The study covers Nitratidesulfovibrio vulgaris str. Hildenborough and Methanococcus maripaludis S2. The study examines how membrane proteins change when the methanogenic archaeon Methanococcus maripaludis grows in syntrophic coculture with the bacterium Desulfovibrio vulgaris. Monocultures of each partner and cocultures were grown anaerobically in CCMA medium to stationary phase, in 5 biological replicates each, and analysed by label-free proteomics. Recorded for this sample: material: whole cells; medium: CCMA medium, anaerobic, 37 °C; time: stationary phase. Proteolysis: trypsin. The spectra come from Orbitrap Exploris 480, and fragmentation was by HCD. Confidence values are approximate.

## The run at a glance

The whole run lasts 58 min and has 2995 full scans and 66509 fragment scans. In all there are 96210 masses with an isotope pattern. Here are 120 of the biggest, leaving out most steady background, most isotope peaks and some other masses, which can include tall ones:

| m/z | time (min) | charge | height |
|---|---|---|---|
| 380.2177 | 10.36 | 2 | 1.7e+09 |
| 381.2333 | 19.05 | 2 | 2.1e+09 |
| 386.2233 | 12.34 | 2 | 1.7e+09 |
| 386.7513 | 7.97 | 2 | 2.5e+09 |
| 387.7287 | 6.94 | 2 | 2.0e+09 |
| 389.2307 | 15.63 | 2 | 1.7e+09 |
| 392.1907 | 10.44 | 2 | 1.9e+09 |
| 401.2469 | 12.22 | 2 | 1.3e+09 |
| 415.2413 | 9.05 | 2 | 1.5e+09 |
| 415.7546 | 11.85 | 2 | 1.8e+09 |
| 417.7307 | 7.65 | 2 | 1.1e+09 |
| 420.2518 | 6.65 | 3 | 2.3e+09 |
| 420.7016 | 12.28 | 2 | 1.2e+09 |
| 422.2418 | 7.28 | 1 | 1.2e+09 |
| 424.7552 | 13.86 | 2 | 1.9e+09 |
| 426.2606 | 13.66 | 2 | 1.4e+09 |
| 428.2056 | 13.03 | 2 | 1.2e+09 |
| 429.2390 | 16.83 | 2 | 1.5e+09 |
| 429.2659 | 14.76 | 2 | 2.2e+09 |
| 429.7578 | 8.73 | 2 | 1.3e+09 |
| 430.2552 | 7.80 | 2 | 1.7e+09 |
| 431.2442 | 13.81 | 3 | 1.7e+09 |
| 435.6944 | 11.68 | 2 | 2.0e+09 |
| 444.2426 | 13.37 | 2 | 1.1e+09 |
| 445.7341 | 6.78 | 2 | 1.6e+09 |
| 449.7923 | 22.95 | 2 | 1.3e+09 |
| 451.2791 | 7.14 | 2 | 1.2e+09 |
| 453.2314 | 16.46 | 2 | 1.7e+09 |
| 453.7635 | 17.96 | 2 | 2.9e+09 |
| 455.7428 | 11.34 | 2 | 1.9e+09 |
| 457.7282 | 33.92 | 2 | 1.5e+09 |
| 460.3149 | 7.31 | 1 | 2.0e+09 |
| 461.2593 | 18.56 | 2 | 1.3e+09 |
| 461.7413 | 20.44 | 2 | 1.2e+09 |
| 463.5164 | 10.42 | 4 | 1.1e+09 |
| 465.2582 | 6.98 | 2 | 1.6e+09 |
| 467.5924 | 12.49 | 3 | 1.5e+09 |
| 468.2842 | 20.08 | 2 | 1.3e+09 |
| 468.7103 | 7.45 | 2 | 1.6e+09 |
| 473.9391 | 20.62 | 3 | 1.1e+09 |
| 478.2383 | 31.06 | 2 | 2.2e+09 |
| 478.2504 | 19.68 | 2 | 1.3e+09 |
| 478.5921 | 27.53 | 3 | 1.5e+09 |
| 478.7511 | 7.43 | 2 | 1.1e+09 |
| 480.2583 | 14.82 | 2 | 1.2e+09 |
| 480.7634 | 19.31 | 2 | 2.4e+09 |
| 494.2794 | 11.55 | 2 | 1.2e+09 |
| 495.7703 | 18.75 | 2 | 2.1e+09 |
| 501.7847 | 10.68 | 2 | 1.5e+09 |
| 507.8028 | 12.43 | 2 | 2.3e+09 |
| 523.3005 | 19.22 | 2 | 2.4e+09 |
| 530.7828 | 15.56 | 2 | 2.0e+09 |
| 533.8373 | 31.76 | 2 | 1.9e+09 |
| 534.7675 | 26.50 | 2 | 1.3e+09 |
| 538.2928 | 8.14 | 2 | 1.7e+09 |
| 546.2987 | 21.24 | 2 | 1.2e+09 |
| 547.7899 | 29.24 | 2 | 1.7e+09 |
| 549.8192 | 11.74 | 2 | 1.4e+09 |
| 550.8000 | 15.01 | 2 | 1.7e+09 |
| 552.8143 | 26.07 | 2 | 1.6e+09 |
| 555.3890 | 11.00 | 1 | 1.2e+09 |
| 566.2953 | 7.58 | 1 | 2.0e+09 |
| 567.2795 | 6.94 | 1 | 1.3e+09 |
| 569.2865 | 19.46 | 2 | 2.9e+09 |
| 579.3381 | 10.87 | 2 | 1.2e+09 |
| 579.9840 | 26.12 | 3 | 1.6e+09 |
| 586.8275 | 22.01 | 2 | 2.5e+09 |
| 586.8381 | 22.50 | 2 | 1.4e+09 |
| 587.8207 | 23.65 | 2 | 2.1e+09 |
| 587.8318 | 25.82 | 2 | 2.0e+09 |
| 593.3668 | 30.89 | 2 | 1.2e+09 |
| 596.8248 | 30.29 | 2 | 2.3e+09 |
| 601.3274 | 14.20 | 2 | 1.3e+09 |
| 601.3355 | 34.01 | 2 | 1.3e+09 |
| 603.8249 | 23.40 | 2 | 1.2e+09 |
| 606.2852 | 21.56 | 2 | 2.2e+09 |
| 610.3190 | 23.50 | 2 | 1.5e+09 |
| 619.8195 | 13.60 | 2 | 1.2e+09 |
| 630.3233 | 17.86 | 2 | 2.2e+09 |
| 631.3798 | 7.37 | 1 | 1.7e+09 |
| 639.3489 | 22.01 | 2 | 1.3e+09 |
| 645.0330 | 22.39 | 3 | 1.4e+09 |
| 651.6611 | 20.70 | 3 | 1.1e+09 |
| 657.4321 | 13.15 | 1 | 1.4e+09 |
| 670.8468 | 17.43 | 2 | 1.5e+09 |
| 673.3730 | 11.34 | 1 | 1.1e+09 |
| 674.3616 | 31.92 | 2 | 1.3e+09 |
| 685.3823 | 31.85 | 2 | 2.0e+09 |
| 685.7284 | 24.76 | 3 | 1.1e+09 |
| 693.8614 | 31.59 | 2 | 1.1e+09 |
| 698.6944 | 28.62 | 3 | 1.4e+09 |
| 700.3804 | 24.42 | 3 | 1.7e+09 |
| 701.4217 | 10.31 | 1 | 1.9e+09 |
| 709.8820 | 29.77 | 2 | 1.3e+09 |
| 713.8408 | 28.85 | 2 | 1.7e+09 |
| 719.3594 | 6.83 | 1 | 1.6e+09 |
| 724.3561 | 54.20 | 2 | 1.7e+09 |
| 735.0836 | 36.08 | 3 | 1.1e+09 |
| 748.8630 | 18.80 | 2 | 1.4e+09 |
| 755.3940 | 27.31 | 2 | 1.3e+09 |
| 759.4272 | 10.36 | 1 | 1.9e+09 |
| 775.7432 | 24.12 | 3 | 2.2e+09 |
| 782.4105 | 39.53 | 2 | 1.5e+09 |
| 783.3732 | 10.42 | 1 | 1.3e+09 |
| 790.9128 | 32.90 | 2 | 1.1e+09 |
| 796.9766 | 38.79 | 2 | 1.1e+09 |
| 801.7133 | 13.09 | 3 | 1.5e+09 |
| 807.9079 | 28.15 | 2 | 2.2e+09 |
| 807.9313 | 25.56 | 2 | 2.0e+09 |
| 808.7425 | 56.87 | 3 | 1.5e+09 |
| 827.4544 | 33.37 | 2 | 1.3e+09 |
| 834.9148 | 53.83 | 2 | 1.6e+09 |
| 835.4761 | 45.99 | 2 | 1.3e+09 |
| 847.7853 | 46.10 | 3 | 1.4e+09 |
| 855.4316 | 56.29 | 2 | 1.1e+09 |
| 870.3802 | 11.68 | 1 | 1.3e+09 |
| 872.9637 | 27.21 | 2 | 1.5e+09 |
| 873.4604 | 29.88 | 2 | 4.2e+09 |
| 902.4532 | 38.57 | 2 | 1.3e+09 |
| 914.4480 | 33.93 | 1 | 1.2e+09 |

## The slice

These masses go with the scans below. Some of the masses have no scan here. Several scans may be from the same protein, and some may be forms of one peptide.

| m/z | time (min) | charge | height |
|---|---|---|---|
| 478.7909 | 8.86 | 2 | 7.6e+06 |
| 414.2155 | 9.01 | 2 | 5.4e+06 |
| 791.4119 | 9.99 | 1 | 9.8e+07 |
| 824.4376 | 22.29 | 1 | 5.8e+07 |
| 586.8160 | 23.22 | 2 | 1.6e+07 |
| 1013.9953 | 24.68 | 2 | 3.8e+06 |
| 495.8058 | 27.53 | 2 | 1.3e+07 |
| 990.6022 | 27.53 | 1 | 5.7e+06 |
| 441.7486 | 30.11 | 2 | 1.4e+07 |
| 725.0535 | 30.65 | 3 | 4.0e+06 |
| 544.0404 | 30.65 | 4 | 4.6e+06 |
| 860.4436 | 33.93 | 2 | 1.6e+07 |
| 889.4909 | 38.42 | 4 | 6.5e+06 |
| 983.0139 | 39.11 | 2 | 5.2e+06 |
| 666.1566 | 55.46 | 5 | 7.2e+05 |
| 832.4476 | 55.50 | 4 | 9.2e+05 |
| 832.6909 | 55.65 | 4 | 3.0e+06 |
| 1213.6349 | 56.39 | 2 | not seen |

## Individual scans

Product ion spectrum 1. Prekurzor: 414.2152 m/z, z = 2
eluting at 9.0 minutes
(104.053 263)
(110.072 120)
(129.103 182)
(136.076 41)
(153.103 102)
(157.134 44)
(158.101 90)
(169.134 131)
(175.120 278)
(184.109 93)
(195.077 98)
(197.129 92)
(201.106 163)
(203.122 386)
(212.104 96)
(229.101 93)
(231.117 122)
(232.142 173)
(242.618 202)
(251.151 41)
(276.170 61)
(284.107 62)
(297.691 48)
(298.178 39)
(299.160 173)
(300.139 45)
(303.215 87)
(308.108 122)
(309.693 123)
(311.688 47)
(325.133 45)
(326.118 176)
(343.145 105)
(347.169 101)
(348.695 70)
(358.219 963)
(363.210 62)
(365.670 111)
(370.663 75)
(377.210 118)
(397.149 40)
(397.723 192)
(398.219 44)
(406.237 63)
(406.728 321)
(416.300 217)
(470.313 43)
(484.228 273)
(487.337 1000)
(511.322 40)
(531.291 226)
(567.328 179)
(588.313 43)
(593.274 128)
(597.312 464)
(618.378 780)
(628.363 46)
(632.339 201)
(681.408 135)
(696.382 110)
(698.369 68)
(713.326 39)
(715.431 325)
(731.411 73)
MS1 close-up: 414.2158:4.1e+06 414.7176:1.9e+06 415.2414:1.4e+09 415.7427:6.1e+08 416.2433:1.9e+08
Fragment annotation: y1 = 175.120; y2 = 232.142; y3 = 347.169; y4 = 484.228; y4(2+) = 242.618; y5 = 597.312; y5(2+) = 299.160; y6 = 696.382; y6(2+) = 348.695; b2 = 231.117; a2 = 203.122; imm M = 104.053; imm H = 110.072
Potential peptides:
- MVLHDGR [0.99]
Source protein: Uncharacterized protein (DVU_0993, Q72DD6, Nitratidesulfovibrio vulgaris)

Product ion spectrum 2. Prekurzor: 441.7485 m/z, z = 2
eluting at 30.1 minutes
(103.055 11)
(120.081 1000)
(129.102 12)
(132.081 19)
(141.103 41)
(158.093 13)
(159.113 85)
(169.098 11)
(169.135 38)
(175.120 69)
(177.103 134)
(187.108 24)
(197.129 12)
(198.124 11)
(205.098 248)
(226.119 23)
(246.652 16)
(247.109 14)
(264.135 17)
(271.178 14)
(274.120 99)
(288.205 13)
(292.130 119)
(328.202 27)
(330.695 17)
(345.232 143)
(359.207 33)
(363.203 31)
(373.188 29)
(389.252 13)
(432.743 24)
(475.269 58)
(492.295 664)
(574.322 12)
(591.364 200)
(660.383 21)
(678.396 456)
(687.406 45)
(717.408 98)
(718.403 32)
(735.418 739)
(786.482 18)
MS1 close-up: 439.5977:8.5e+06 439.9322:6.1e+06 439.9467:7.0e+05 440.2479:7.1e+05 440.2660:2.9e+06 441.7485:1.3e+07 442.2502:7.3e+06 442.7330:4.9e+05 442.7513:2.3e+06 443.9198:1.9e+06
Fragment annotation: y1 = 175.120; y2 = 288.205; y4 = 492.295; y4(2+) = 246.652; y5 = 591.364; y6 = 678.396; y7 = 735.418; b2 = 205.098; b3 = 292.130; y1-NH3 = 158.093; y2-NH3 = 271.178; y3-NH3 = 328.202; y4-NH3 = 475.269; y6-H2O = 660.383; y6-H2O(2+) = 330.695; y7-H2O = 717.408; y7-H2O(2+) = 359.207; b3-H2O = 274.120; b4-H2O = 373.188; a2 = 177.103; a3 = 264.135; prec-H2O(2+) = 432.743; SV-CO internal = 159.113; SV-H2O internal = 169.098; SV internal = 187.108; imm F = 120.081
Potential peptides:
- FGSVFGLR [0.99]
Source protein: Lipoprotein (DVU_1582, Q72BQ2, Nitratidesulfovibrio vulgaris)

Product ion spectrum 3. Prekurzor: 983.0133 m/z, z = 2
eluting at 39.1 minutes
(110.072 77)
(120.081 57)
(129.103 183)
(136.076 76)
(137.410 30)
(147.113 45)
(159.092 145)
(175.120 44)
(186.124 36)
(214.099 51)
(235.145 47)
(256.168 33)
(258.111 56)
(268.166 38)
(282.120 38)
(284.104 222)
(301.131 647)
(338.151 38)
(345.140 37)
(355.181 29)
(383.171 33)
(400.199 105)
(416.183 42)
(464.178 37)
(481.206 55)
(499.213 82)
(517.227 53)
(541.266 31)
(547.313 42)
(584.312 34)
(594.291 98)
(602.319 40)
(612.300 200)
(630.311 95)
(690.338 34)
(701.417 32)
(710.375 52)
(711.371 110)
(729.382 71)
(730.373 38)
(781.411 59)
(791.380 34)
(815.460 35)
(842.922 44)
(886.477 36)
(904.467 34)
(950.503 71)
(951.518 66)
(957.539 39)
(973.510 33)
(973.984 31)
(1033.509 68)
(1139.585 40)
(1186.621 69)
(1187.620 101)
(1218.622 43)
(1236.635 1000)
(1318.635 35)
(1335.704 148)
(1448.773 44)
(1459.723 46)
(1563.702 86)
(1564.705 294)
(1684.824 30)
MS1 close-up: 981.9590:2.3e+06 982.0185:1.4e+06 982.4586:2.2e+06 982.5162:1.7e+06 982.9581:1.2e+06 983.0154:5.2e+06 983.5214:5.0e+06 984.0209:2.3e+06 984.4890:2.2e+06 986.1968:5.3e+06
Fragment annotation: y1 = 147.113; y5 = 547.313; y6 = 710.375; y7 = 781.411; y9 = 951.518; y11 = 1139.585; y12 = 1236.635; y13 = 1335.704; b4 = 345.140; b5 = 416.183; b6 = 517.227; b7 = 630.311; b8 = 729.382; y1-H2O = 129.103; y2-H2O = 186.124; y12-H2O = 1218.622; b6-H2O = 499.213; b7-H2O = 612.300; b8-H2O = 711.371; a7 = 602.319; AGE internal = 258.111; imm Y = 136.076
Potential peptides:
- SAGEATLVPGMGIAYTLEGK [0.99]
Source protein: Lipoprotein (DVU_1582, Q72BQ2, Nitratidesulfovibrio vulgaris)

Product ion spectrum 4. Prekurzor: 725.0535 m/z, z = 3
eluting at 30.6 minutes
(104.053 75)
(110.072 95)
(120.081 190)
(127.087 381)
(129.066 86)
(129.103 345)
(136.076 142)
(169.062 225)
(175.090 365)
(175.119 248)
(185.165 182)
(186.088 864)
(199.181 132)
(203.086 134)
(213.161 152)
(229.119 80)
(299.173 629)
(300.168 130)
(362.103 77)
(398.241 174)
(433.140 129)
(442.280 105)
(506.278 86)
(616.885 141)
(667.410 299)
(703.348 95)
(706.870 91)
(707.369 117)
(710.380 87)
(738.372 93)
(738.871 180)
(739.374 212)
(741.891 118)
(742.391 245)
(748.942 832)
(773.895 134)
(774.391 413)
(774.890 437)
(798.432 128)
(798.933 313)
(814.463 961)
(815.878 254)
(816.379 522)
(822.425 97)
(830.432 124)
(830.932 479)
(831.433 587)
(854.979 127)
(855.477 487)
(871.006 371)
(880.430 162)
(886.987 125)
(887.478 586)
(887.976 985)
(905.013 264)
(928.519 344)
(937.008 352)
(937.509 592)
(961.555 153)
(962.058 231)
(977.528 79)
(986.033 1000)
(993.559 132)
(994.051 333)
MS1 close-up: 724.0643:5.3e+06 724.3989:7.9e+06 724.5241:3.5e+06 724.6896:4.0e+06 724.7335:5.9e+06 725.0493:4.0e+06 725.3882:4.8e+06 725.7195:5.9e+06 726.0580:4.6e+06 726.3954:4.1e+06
Fragment annotation: y1 = 175.119; y11(2+) = 616.885; y12(2+) = 667.410; y13(2+) = 748.942; y14(2+) = 814.463; y15(2+) = 871.006; y16(2+) = 928.519; y17(2+) = 986.033; b2 = 203.086; b4 = 433.140; a2 = 175.090; MDD internal = 362.103; imm M = 104.053; imm H = 110.072; imm Y = 136.076
Potential peptides:
- AMDDLMYTGLVSRPIHVVR [0.90]
Source protein: Uncharacterized protein (DVU_0993, Q72DD6, Nitratidesulfovibrio vulgaris)

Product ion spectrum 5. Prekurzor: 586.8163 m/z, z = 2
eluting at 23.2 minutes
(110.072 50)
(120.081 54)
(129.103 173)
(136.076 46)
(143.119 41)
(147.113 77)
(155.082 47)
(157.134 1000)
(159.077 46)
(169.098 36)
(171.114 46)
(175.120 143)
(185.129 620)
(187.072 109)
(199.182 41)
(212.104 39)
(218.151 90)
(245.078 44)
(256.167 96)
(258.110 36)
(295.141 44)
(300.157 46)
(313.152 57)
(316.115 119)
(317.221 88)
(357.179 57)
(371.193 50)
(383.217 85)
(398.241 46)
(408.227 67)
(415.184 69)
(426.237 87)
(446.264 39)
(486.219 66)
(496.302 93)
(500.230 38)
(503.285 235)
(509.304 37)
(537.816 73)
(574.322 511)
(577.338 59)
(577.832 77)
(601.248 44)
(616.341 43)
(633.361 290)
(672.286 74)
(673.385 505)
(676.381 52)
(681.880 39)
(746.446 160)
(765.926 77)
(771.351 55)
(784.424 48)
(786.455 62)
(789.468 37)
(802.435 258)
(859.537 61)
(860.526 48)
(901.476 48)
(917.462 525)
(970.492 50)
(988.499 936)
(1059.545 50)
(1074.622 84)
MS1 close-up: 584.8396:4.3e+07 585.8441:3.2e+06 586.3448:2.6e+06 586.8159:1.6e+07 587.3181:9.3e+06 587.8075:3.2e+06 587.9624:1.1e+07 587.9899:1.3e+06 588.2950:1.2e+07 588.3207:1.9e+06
Fragment annotation: y1 = 147.113; y2 = 218.151; y3 = 317.221; y4 = 446.264; y5 = 503.285; y6 = 574.322; y7 = 673.385; y8 = 802.435; y9 = 917.462; y10 = 988.499; b2 = 185.129; b3 = 256.167; b4 = 371.193; y1-H2O = 129.103; y8-H2O = 784.424; y10-H2O = 970.492; a2 = 157.134; VA-CO internal = 143.119; AD-CO internal = 159.077; VA internal = 171.114; AD internal = 187.072; DE internal = 245.078; AGE internal = 258.110; LAD internal = 300.157; ADE internal = 316.115; EVAG internal = 357.179; ADEV internal = 415.184
Potential peptides:
- ALADEVAGEVAK [0.99]
Source protein: Uncharacterized protein (DVU_0993, Q72DD6, Nitratidesulfovibrio vulgaris)

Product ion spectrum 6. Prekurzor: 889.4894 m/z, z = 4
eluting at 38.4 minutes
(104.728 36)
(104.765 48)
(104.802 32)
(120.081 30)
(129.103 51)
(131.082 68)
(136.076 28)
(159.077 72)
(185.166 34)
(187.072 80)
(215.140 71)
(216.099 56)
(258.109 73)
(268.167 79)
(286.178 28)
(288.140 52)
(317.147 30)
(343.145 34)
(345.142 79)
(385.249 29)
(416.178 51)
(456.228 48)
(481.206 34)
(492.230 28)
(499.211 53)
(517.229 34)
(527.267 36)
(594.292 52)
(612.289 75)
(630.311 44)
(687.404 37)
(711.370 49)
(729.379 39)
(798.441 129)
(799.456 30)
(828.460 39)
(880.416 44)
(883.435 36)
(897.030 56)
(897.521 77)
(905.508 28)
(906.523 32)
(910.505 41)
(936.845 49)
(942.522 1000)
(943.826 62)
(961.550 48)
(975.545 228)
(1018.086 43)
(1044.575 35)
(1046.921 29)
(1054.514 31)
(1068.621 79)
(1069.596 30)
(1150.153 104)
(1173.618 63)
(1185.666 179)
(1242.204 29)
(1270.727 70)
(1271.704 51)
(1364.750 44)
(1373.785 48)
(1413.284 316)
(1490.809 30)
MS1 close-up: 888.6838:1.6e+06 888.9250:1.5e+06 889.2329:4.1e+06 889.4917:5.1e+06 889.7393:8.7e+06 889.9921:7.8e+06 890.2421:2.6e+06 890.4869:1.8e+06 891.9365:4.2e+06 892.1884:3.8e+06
Fragment annotation: y8 = 828.460; y18(2+) = 897.030; y19(2+) = 961.550; y20(2+) = 1018.086; y21(2+) = 1068.621; y22(2+) = 1150.153; y23(2+) = 1185.666; y24(2+) = 1242.204; y25(2+) = 1270.727; y27(2+) = 1364.750; y28(2+) = 1413.284; y28(3+) = 942.522; y29(3+) = 975.545; y31(3+) = 1046.921; b2 = 159.077; b3 = 216.099; b4 = 345.142; b5 = 416.178; b6 = 517.229; b7 = 630.311; b8 = 729.379; b6-H2O = 499.211; b8-H2O = 711.370; a2 = 131.082; a4 = 317.147; GE internal = 187.072; TL internal = 215.140; AGE internal = 258.109; GLP internal = 268.167; ATL internal = 286.178; PGMG internal = 343.145; ATLV internal = 385.249; PGMGI internal = 456.228; PGMGIA internal = 527.267; imm Y = 136.076
Potential peptides:
- SAGEATLVPGMGIAYTLEGKRPGGSLVISEAGLPVR via the M+1 peak [0.99]
Source protein: Lipoprotein (DVU_1582, Q72BQ2, Nitratidesulfovibrio vulgaris)

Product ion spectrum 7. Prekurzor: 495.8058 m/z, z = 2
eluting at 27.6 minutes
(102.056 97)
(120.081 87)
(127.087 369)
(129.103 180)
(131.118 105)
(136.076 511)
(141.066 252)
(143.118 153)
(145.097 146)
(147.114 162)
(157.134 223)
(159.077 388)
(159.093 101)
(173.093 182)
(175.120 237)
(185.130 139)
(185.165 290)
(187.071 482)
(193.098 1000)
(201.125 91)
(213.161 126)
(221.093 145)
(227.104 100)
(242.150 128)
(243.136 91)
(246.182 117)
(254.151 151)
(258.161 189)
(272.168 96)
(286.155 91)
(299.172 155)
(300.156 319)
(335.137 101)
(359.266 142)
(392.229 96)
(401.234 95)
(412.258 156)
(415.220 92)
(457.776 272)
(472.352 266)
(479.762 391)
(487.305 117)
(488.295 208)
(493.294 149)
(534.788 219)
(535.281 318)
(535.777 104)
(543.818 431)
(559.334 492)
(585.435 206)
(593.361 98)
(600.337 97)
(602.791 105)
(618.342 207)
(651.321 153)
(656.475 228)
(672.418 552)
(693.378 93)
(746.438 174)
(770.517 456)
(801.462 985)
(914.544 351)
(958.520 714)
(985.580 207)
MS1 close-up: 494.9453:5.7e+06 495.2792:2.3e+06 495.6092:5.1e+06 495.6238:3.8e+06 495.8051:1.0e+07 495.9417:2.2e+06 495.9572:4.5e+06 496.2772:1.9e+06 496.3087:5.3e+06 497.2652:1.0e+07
Fragment annotation: y1 = 147.114; y2 = 246.182; y3 = 359.266; y4 = 472.352; y5 = 585.435; y6 = 656.475; y7 = 770.517; b2 = 221.093; b3 = 335.137; y1-H2O = 129.103; a2 = 193.098; NAI internal = 299.172; NAII internal = 412.258; imm Y = 136.076
Potential peptides:
- GYNAIILVK [0.99]
Source protein: Lipoprotein (DVU_1582, Q72BQ2, Nitratidesulfovibrio vulgaris)
Likely also present: GELVTAIELANAKR/3 at m/z 495.62, with y1 = 175.120; b2 = 187.071; b3 = 300.156; y4 = 488.295; y5 = 559.334; y6 = 672.418; y7 = 801.462; y8 = 914.544; y9 = 985.580

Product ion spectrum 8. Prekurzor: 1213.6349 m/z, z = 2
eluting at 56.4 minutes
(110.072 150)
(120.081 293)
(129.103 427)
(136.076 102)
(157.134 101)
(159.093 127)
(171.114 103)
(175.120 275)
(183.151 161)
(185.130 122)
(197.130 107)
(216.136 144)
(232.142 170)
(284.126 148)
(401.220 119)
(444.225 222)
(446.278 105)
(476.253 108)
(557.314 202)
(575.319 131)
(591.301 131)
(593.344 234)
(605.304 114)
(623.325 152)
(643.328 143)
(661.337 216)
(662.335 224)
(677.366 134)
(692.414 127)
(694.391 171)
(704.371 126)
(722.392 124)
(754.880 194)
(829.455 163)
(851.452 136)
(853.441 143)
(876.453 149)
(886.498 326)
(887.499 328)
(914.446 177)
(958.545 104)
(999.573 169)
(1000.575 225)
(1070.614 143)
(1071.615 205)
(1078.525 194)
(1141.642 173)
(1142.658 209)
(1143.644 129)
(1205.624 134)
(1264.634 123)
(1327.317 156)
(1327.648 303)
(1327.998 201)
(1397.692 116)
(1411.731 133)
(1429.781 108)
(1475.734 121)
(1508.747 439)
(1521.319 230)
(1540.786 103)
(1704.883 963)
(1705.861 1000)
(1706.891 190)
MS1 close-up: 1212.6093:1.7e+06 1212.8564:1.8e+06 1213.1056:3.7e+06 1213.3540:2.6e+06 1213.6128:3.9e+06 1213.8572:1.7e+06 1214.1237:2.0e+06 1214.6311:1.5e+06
Fragment annotation: y1 = 175.120; y2 = 232.142; y5 = 591.301; y6 = 662.335; y8 = 876.453; y10 = 1078.525; y12 = 1264.634; y14 = 1508.747; y14(2+) = 754.880; y16 = 1704.883; b2 = 185.130; b6 = 623.325; b7 = 722.392; b4-H2O = 401.220; b6-H2O = 605.304; b7-H2O = 704.371; a2 = 157.134; imm F = 120.081
Potential peptides:
- ALFSFGVPVPFSVSDLTAMLDGR [0.98]
Source protein: Lipoprotein (DVU_1582, Q72BQ2, Nitratidesulfovibrio vulgaris)

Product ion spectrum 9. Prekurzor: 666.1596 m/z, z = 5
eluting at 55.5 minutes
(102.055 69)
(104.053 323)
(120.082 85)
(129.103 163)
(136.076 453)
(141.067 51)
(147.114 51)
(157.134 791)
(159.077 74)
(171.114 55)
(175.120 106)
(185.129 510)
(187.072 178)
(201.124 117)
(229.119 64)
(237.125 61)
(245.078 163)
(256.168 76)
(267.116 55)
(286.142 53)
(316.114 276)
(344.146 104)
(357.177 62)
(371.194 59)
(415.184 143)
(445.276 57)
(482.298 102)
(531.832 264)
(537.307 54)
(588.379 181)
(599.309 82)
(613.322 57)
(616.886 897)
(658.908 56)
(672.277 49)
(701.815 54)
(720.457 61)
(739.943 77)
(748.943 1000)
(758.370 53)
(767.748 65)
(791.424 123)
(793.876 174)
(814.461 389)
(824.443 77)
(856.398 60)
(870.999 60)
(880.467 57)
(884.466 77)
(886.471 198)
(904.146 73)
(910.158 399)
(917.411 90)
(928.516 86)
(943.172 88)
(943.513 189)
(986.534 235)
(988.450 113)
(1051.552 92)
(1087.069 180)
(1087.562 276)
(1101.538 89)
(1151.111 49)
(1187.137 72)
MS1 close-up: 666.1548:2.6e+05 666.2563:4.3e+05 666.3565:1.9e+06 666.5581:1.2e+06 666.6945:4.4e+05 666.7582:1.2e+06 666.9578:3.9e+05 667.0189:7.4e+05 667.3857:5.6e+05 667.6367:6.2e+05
Relative to scan 4, the neutral mass is about 1153.62 Da heavier. The peaks in common include scan 4's y1, y11(2+), y13(2+), y14(2+), y15(2+) and y16(2+).
Fragment annotation: y1 = 175.120; y6 = 720.457; y8(2+) = 482.298; y9(2+) = 531.832; y10(2+) = 588.379; y11(2+) = 616.886; y12(3+) = 445.276; y13(2+) = 748.943; y14(2+) = 814.461; y15(2+) = 870.999; y16(2+) = 928.516; y18(2+) = 1051.552; y19(2+) = 1087.069; y20(2+) = 1151.111; y20(3+) = 767.748; y21(3+) = 791.424; y22(3+) = 824.443; y24(3+) = 886.471; y25(3+) = 910.158; y26(3+) = 943.172; b2 = 185.129; b3 = 256.168; b4 = 371.194; b6 = 599.309; b9 = 856.398; b13(2+) = 613.322; b16(2+) = 793.876; y13-H2O(2+) = 739.943; a2 = 157.134; TG-H2O internal = 141.067; TG internal = 159.077; VA internal = 171.114; AD internal = 187.072; EV-CO internal = 201.124; EV internal = 229.119; DE internal = 245.078; GEV internal = 286.142; ADE internal = 316.114; DEV internal = 344.146; EVAG internal = 357.177; ADEV internal = 415.184; imm E = 102.055; imm M = 104.053; imm Y = 136.076; y26(3+) iso1 = 943.513; y19(2+) iso1 = 1087.562
Potential peptides:
- ALADEVAGEVAKAMDDLMYTGLVSRPIHVVR [0.90]
Source protein: Uncharacterized protein (DVU_0993, Q72DD6, Nitratidesulfovibrio vulgaris)

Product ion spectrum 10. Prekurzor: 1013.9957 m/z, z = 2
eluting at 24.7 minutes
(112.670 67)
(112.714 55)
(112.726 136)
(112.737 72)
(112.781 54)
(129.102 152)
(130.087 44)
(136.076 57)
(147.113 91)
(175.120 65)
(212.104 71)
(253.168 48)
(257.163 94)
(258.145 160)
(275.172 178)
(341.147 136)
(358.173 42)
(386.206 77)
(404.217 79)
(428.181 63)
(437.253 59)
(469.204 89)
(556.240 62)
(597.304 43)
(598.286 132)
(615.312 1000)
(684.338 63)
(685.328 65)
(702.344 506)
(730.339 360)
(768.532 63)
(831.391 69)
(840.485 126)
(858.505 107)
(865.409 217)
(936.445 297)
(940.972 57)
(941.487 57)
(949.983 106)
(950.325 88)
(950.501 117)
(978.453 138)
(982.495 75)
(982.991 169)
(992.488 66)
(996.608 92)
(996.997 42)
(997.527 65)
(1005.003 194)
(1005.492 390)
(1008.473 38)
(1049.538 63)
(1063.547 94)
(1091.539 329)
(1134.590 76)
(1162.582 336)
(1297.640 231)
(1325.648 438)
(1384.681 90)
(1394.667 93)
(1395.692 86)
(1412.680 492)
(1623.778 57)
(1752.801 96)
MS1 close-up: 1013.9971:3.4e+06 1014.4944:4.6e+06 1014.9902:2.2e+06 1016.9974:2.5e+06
Fragment annotation: y1 = 147.113; y2 = 275.172; y3 = 404.217; y6 = 702.344; y7 = 865.409; y8 = 936.445; y9 = 1049.538; y11 = 1297.640; b5 = 615.312; b6 = 730.339; b7 = 831.391; b8 = 978.453; b9 = 1091.539; b10 = 1162.582; b11 = 1325.648; b12 = 1412.680; b14 = 1623.778; b15 = 1752.801; y1-H2O = 129.102; y1-NH3 = 130.087; y2-H2O = 257.163; y2-NH3 = 258.145; y3-H2O = 386.206; y6-H2O = 684.338; y6-NH3 = 685.328; b2-NH3 = 253.168; b5-H2O = 597.304; b5-NH3 = 598.286; b12-H2O = 1394.667; a9 = 1063.547; a10 = 1134.590; a12 = 1384.681; prec-H2O(2+) = 1005.003; prec-NH3(2+) = 1005.492; PN internal = 212.104; PNE internal = 341.147; SPNE internal = 428.181; PNEQ internal = 469.204; imm Y = 136.076
Potential peptides:
- IRETDDTFLAYSPNEQK [0.99]
Source protein: Lipoprotein (DVU_1582, Q72BQ2, Nitratidesulfovibrio vulgaris)

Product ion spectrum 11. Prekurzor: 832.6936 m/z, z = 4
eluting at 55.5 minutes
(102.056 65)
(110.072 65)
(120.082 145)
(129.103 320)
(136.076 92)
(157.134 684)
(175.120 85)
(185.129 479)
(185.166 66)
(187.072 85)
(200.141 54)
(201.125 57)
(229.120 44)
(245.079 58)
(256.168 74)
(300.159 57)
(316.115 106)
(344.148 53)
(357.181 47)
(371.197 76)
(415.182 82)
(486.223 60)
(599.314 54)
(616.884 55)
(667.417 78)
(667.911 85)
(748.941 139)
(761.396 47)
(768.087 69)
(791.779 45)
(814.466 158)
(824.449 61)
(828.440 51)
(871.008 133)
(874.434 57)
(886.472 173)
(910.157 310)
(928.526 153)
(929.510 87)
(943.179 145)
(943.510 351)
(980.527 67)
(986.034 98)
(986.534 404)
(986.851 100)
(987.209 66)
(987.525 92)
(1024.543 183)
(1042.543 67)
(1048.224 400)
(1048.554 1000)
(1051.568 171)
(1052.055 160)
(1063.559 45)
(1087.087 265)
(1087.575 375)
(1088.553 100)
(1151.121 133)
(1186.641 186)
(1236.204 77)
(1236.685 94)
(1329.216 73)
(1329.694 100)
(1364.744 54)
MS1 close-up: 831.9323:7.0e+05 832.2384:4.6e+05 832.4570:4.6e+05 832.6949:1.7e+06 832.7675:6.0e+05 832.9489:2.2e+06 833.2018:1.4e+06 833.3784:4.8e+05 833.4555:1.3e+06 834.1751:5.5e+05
Fragment annotation: y1 = 175.120; y11(2+) = 616.884; y12(2+) = 667.417; y13(2+) = 748.941; y14(2+) = 814.466; y15(2+) = 871.008; y16(2+) = 928.526; y17(2+) = 986.034; y18(2+) = 1051.568; y19(2+) = 1087.087; y20(2+) = 1151.121; y21(2+) = 1186.641; y22(3+) = 824.449; y24(2+) = 1329.216; y24(3+) = 886.472; y25(2+) = 1364.744; y25(3+) = 910.157; y26(3+) = 943.179; y28(3+) = 1024.543; y29(3+) = 1048.224; b2 = 185.129; b3 = 256.168; b4 = 371.197; b6 = 599.314; y18-H2O(2+) = 1042.543; a2 = 157.134; AD internal = 187.072; AK internal = 200.141; EV-CO internal = 201.125; EV internal = 229.120; DE internal = 245.079; LAD internal = 300.159; ADE internal = 316.115; DEV internal = 344.148; EVAG internal = 357.181; imm E = 102.056; imm H = 110.072; imm Y = 136.076; y26(3+) iso1 = 943.510; y17(2+) iso1 = 986.534; y29(3+) iso1 = 1048.554
Potential peptides:
- ALADEVAGEVAKAMDDLMYTGLVSRPIHVVR via the M+1 peak [0.99]
Source protein: Uncharacterized protein (DVU_0993, Q72DD6, Nitratidesulfovibrio vulgaris)

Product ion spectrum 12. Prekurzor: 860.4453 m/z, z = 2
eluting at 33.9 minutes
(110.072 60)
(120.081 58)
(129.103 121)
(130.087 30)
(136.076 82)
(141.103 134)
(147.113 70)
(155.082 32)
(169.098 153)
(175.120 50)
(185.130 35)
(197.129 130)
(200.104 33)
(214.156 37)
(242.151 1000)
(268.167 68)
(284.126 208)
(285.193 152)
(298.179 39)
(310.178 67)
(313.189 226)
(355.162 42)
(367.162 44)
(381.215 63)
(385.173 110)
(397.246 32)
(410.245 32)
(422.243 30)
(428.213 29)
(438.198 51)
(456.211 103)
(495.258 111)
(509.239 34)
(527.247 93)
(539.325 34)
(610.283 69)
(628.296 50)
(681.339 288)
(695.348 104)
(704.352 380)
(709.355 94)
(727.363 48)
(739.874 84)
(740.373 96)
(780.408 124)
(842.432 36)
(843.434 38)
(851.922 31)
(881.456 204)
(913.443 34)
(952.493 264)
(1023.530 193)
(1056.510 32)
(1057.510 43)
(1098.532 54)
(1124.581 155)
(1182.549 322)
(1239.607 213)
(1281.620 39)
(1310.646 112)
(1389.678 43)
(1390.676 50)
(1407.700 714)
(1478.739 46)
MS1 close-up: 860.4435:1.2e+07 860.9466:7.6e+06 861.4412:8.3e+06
Fragment annotation: y1 = 147.113; y2 = 310.178; y3 = 381.215; y4 = 495.258; y5 = 681.339; y6 = 780.408; y7 = 881.456; y8 = 952.493; y9 = 1023.530; y10 = 1124.581; y11 = 1239.607; y12 = 1310.646; y13 = 1407.700; y13(2+) = 704.352; y14 = 1478.739; y14(2+) = 739.874; b3 = 242.151; b4 = 313.189; b5 = 410.245; y1-H2O = 129.103; y1-NH3 = 130.087; y13-H2O = 1389.678; y13-NH3 = 1390.676; y13-H2O(2+) = 695.348; a3 = 214.156; a4 = 285.193; prec-NH3(2+) = 851.922; AP-CO internal = 141.103; AP internal = 169.098; AL internal = 185.130; PAD internal = 284.126; APAD internal = 355.162; PADT internal = 385.173; PADTA internal = 456.211; PADTAA internal = 527.247; imm Y = 136.076; y14(2+) iso1 = 740.373
Potential peptides:
- GALAPADTAATVWNAYK [0.99]
Source protein: Lipoprotein (DVU_1582, Q72BQ2, Nitratidesulfovibrio vulgaris)

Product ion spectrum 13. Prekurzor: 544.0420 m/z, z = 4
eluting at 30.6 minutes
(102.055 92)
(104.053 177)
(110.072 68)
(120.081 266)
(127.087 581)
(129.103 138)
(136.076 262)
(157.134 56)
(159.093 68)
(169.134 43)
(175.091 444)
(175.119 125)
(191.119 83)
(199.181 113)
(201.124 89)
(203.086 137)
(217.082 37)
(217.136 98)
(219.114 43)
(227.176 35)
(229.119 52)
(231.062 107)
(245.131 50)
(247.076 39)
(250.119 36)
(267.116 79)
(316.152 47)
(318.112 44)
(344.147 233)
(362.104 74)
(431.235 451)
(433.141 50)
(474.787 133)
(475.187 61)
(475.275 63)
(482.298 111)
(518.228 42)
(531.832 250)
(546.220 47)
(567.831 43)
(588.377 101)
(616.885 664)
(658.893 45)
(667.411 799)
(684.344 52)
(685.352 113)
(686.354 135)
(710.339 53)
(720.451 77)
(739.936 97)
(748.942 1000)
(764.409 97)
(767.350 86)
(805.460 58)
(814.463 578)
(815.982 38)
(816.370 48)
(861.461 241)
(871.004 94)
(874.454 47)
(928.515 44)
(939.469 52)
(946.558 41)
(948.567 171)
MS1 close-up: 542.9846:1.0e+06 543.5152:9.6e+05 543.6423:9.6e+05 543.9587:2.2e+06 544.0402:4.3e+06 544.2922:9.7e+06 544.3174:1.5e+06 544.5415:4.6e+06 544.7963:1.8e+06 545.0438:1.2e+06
The same neutral mass as scan 4, in a different charge state and at about the same time. Shared peaks include scan 4's b4, y1, y11(2+), y12(2+), y13(2+), y14(2+), y15(2+) and y16(2+).
Fragment annotation: y1 = 175.119; y6 = 720.451; y8(2+) = 482.298; y9(2+) = 531.832; y10(2+) = 588.377; y11(2+) = 616.885; y12(2+) = 667.411; y13(2+) = 748.942; y14(2+) = 814.463; y15(2+) = 871.004; y16(2+) = 928.515; b2 = 203.086; b3 = 318.112; b4 = 433.141; b5 = 546.220; y8-NH3 = 946.558; y12-NH3(2+) = 658.893; y13-H2O(2+) = 739.936; y14-H2O(2+) = 805.460; a2 = 175.091; a5 = 518.228; DL-CO internal = 201.124; LM-CO internal = 217.136; DL internal = 229.119; DD internal = 231.062; LM internal = 245.131; MD internal = 247.076; DDL internal = 344.147; MDD internal = 362.104; MDDL internal = 475.187; imm M = 104.053; imm H = 110.072; imm Y = 136.076
Potential peptides:
- AMDDLMYTGLVSRPIHVVR [0.99]
Source protein: Uncharacterized protein (DVU_0993, Q72DD6, Nitratidesulfovibrio vulgaris)

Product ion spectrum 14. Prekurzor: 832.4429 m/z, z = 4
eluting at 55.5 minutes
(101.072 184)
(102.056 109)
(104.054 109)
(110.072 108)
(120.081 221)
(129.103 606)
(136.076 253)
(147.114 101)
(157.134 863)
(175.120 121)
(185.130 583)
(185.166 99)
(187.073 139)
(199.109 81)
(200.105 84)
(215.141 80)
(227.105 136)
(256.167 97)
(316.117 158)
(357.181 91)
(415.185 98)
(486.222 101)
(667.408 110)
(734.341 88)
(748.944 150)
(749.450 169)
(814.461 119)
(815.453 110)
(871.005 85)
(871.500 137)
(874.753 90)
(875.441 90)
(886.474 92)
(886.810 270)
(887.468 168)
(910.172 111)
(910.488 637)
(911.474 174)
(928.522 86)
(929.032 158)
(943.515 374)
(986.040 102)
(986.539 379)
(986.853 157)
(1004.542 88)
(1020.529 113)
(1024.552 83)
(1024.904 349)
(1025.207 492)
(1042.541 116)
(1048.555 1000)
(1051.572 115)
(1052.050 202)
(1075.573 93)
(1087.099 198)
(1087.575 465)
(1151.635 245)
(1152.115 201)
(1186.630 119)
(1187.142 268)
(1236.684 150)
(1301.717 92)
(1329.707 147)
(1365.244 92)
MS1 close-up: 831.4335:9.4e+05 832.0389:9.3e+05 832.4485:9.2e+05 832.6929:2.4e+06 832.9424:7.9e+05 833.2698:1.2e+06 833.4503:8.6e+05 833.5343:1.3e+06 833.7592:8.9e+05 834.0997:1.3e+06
The same neutral mass as scan 9, at another charge and at about the same time. Recurring here: that scan's b2, b3, y1, y13(2+), y14(2+), y15(2+), y16(2+) and y24(3+).
Fragment annotation: y1 = 175.120; y12(2+) = 667.408; y13(2+) = 748.944; y14(2+) = 814.461; y15(2+) = 871.005; y16(2+) = 928.522; y17(2+) = 986.040; y21(2+) = 1186.630; y24(3+) = 886.474; b2 = 185.130; b3 = 256.167; y18-H2O(2+) = 1042.541; a2 = 157.134; ADE internal = 316.117; EVAG internal = 357.181; ADEV internal = 415.185; imm E = 102.056; imm M = 104.054; imm H = 110.072; imm Y = 136.076; y13(2+) iso1 = 749.450; y15(2+) iso1 = 871.500; y24(3+) iso1 = 886.810; y16(2+) iso1 = 929.032
Potential peptides:
- ALADEVAGEVAKAMDDLMYTGLVSRPIHVVR [0.90]
Source protein: Uncharacterized protein (DVU_0993, Q72DD6, Nitratidesulfovibrio vulgaris)

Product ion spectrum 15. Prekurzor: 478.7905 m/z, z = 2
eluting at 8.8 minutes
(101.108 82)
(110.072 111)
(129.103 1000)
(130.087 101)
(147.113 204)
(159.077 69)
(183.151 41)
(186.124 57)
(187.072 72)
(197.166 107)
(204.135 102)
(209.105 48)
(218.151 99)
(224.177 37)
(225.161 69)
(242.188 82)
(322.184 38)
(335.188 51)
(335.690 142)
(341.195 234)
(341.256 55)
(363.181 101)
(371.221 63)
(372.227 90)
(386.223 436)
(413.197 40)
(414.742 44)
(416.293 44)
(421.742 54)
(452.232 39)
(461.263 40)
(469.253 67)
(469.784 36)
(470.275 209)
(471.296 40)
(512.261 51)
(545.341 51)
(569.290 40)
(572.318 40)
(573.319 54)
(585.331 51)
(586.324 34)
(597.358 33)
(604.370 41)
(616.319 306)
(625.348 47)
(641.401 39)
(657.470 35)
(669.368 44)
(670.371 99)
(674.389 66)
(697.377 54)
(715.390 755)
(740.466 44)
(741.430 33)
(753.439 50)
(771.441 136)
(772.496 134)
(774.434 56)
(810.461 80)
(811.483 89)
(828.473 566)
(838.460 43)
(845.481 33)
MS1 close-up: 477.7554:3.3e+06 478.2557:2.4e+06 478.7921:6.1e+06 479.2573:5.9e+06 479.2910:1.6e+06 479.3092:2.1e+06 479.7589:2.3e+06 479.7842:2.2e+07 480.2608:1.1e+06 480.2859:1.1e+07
Fragment annotation: y1 = 147.113; y2 = 204.135; y3 = 341.195; y4 = 469.253; y5 = 616.319; y6 = 715.390; y7 = 828.473; y7(2+) = 414.742; b2 = 242.188; b3 = 341.256; b6 = 753.439; b7 = 810.461; y1-H2O = 129.103; y1-NH3 = 130.087; y2-H2O = 186.124; y4-NH3 = 452.232; b2-H2O = 224.177; b2-NH3 = 225.161; b4-NH3 = 471.296; a1 = 101.108; prec-H2O(2+) = 469.784; prec-NH3(2+) = 470.275; FQH internal = 413.197; VFQH internal = 512.261; imm H = 110.072
Potential peptides:
- KLVFQHGK [0.99]
Source protein: Lipoprotein (DVU_1582, Q72BQ2, Nitratidesulfovibrio vulgaris)

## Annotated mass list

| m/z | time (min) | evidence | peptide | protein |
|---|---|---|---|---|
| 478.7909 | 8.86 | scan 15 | KLVFQHGK | Lipoprotein (Q72BQ2) |
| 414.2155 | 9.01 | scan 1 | MVLHDGR | Uncharacterized protein (Q72DD6) |
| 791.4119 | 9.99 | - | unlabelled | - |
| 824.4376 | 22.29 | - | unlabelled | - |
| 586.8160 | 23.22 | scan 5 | ALADEVAGEVAK | Uncharacterized protein (Q72DD6) |
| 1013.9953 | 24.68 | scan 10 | IRETDDTFLAYSPNEQK | Lipoprotein (Q72BQ2) |
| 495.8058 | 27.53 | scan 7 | GYNAIILVK | Lipoprotein (Q72BQ2) |
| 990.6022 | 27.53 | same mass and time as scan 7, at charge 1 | GYNAIILVK | Lipoprotein (Q72BQ2) |
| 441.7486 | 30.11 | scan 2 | FGSVFGLR | Lipoprotein (Q72BQ2) |
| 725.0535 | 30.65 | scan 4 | AMDDLMYTGLVSRPIHVVR | Uncharacterized protein (Q72DD6) |
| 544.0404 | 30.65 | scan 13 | AMDDLMYTGLVSRPIHVVR | Uncharacterized protein (Q72DD6) |
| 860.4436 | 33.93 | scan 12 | GALAPADTAATVWNAYK | Lipoprotein (Q72BQ2) |
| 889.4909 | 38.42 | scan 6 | SAGEATLVPGMGIAYTLEGKRPGGSLVISEAGLPVR via the M+1 peak | Lipoprotein (Q72BQ2) |
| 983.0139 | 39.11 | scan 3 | SAGEATLVPGMGIAYTLEGK | Lipoprotein (Q72BQ2) |
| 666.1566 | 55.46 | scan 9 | ALADEVAGEVAKAMDDLMYTGLVSRPIHVVR | Uncharacterized protein (Q72DD6) |
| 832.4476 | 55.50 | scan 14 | ALADEVAGEVAKAMDDLMYTGLVSRPIHVVR | Uncharacterized protein (Q72DD6) |
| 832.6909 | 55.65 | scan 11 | ALADEVAGEVAKAMDDLMYTGLVSRPIHVVR via the M+1 peak | Uncharacterized protein (Q72DD6) |
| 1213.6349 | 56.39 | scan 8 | ALFSFGVPVPFSVSDLTAMLDGR | Lipoprotein (Q72BQ2) |

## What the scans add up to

- Scans 1, 4, 5, 9, 11, 13 and 14: 4 peptides of Uncharacterized protein (DVU_0993, Q72DD6, Nitratidesulfovibrio vulgaris). These scans cover residues 66-96 and 138-144 of its 240 residues.
- Scans 2, 3, 6, 7, 8, 10, 12 and 15: 8 peptides of Lipoprotein (DVU_1582, Q72BQ2, Nitratidesulfovibrio vulgaris). These scans cover residues 36-52, 109-125, 135-201 and 230-246 of its 279 residues.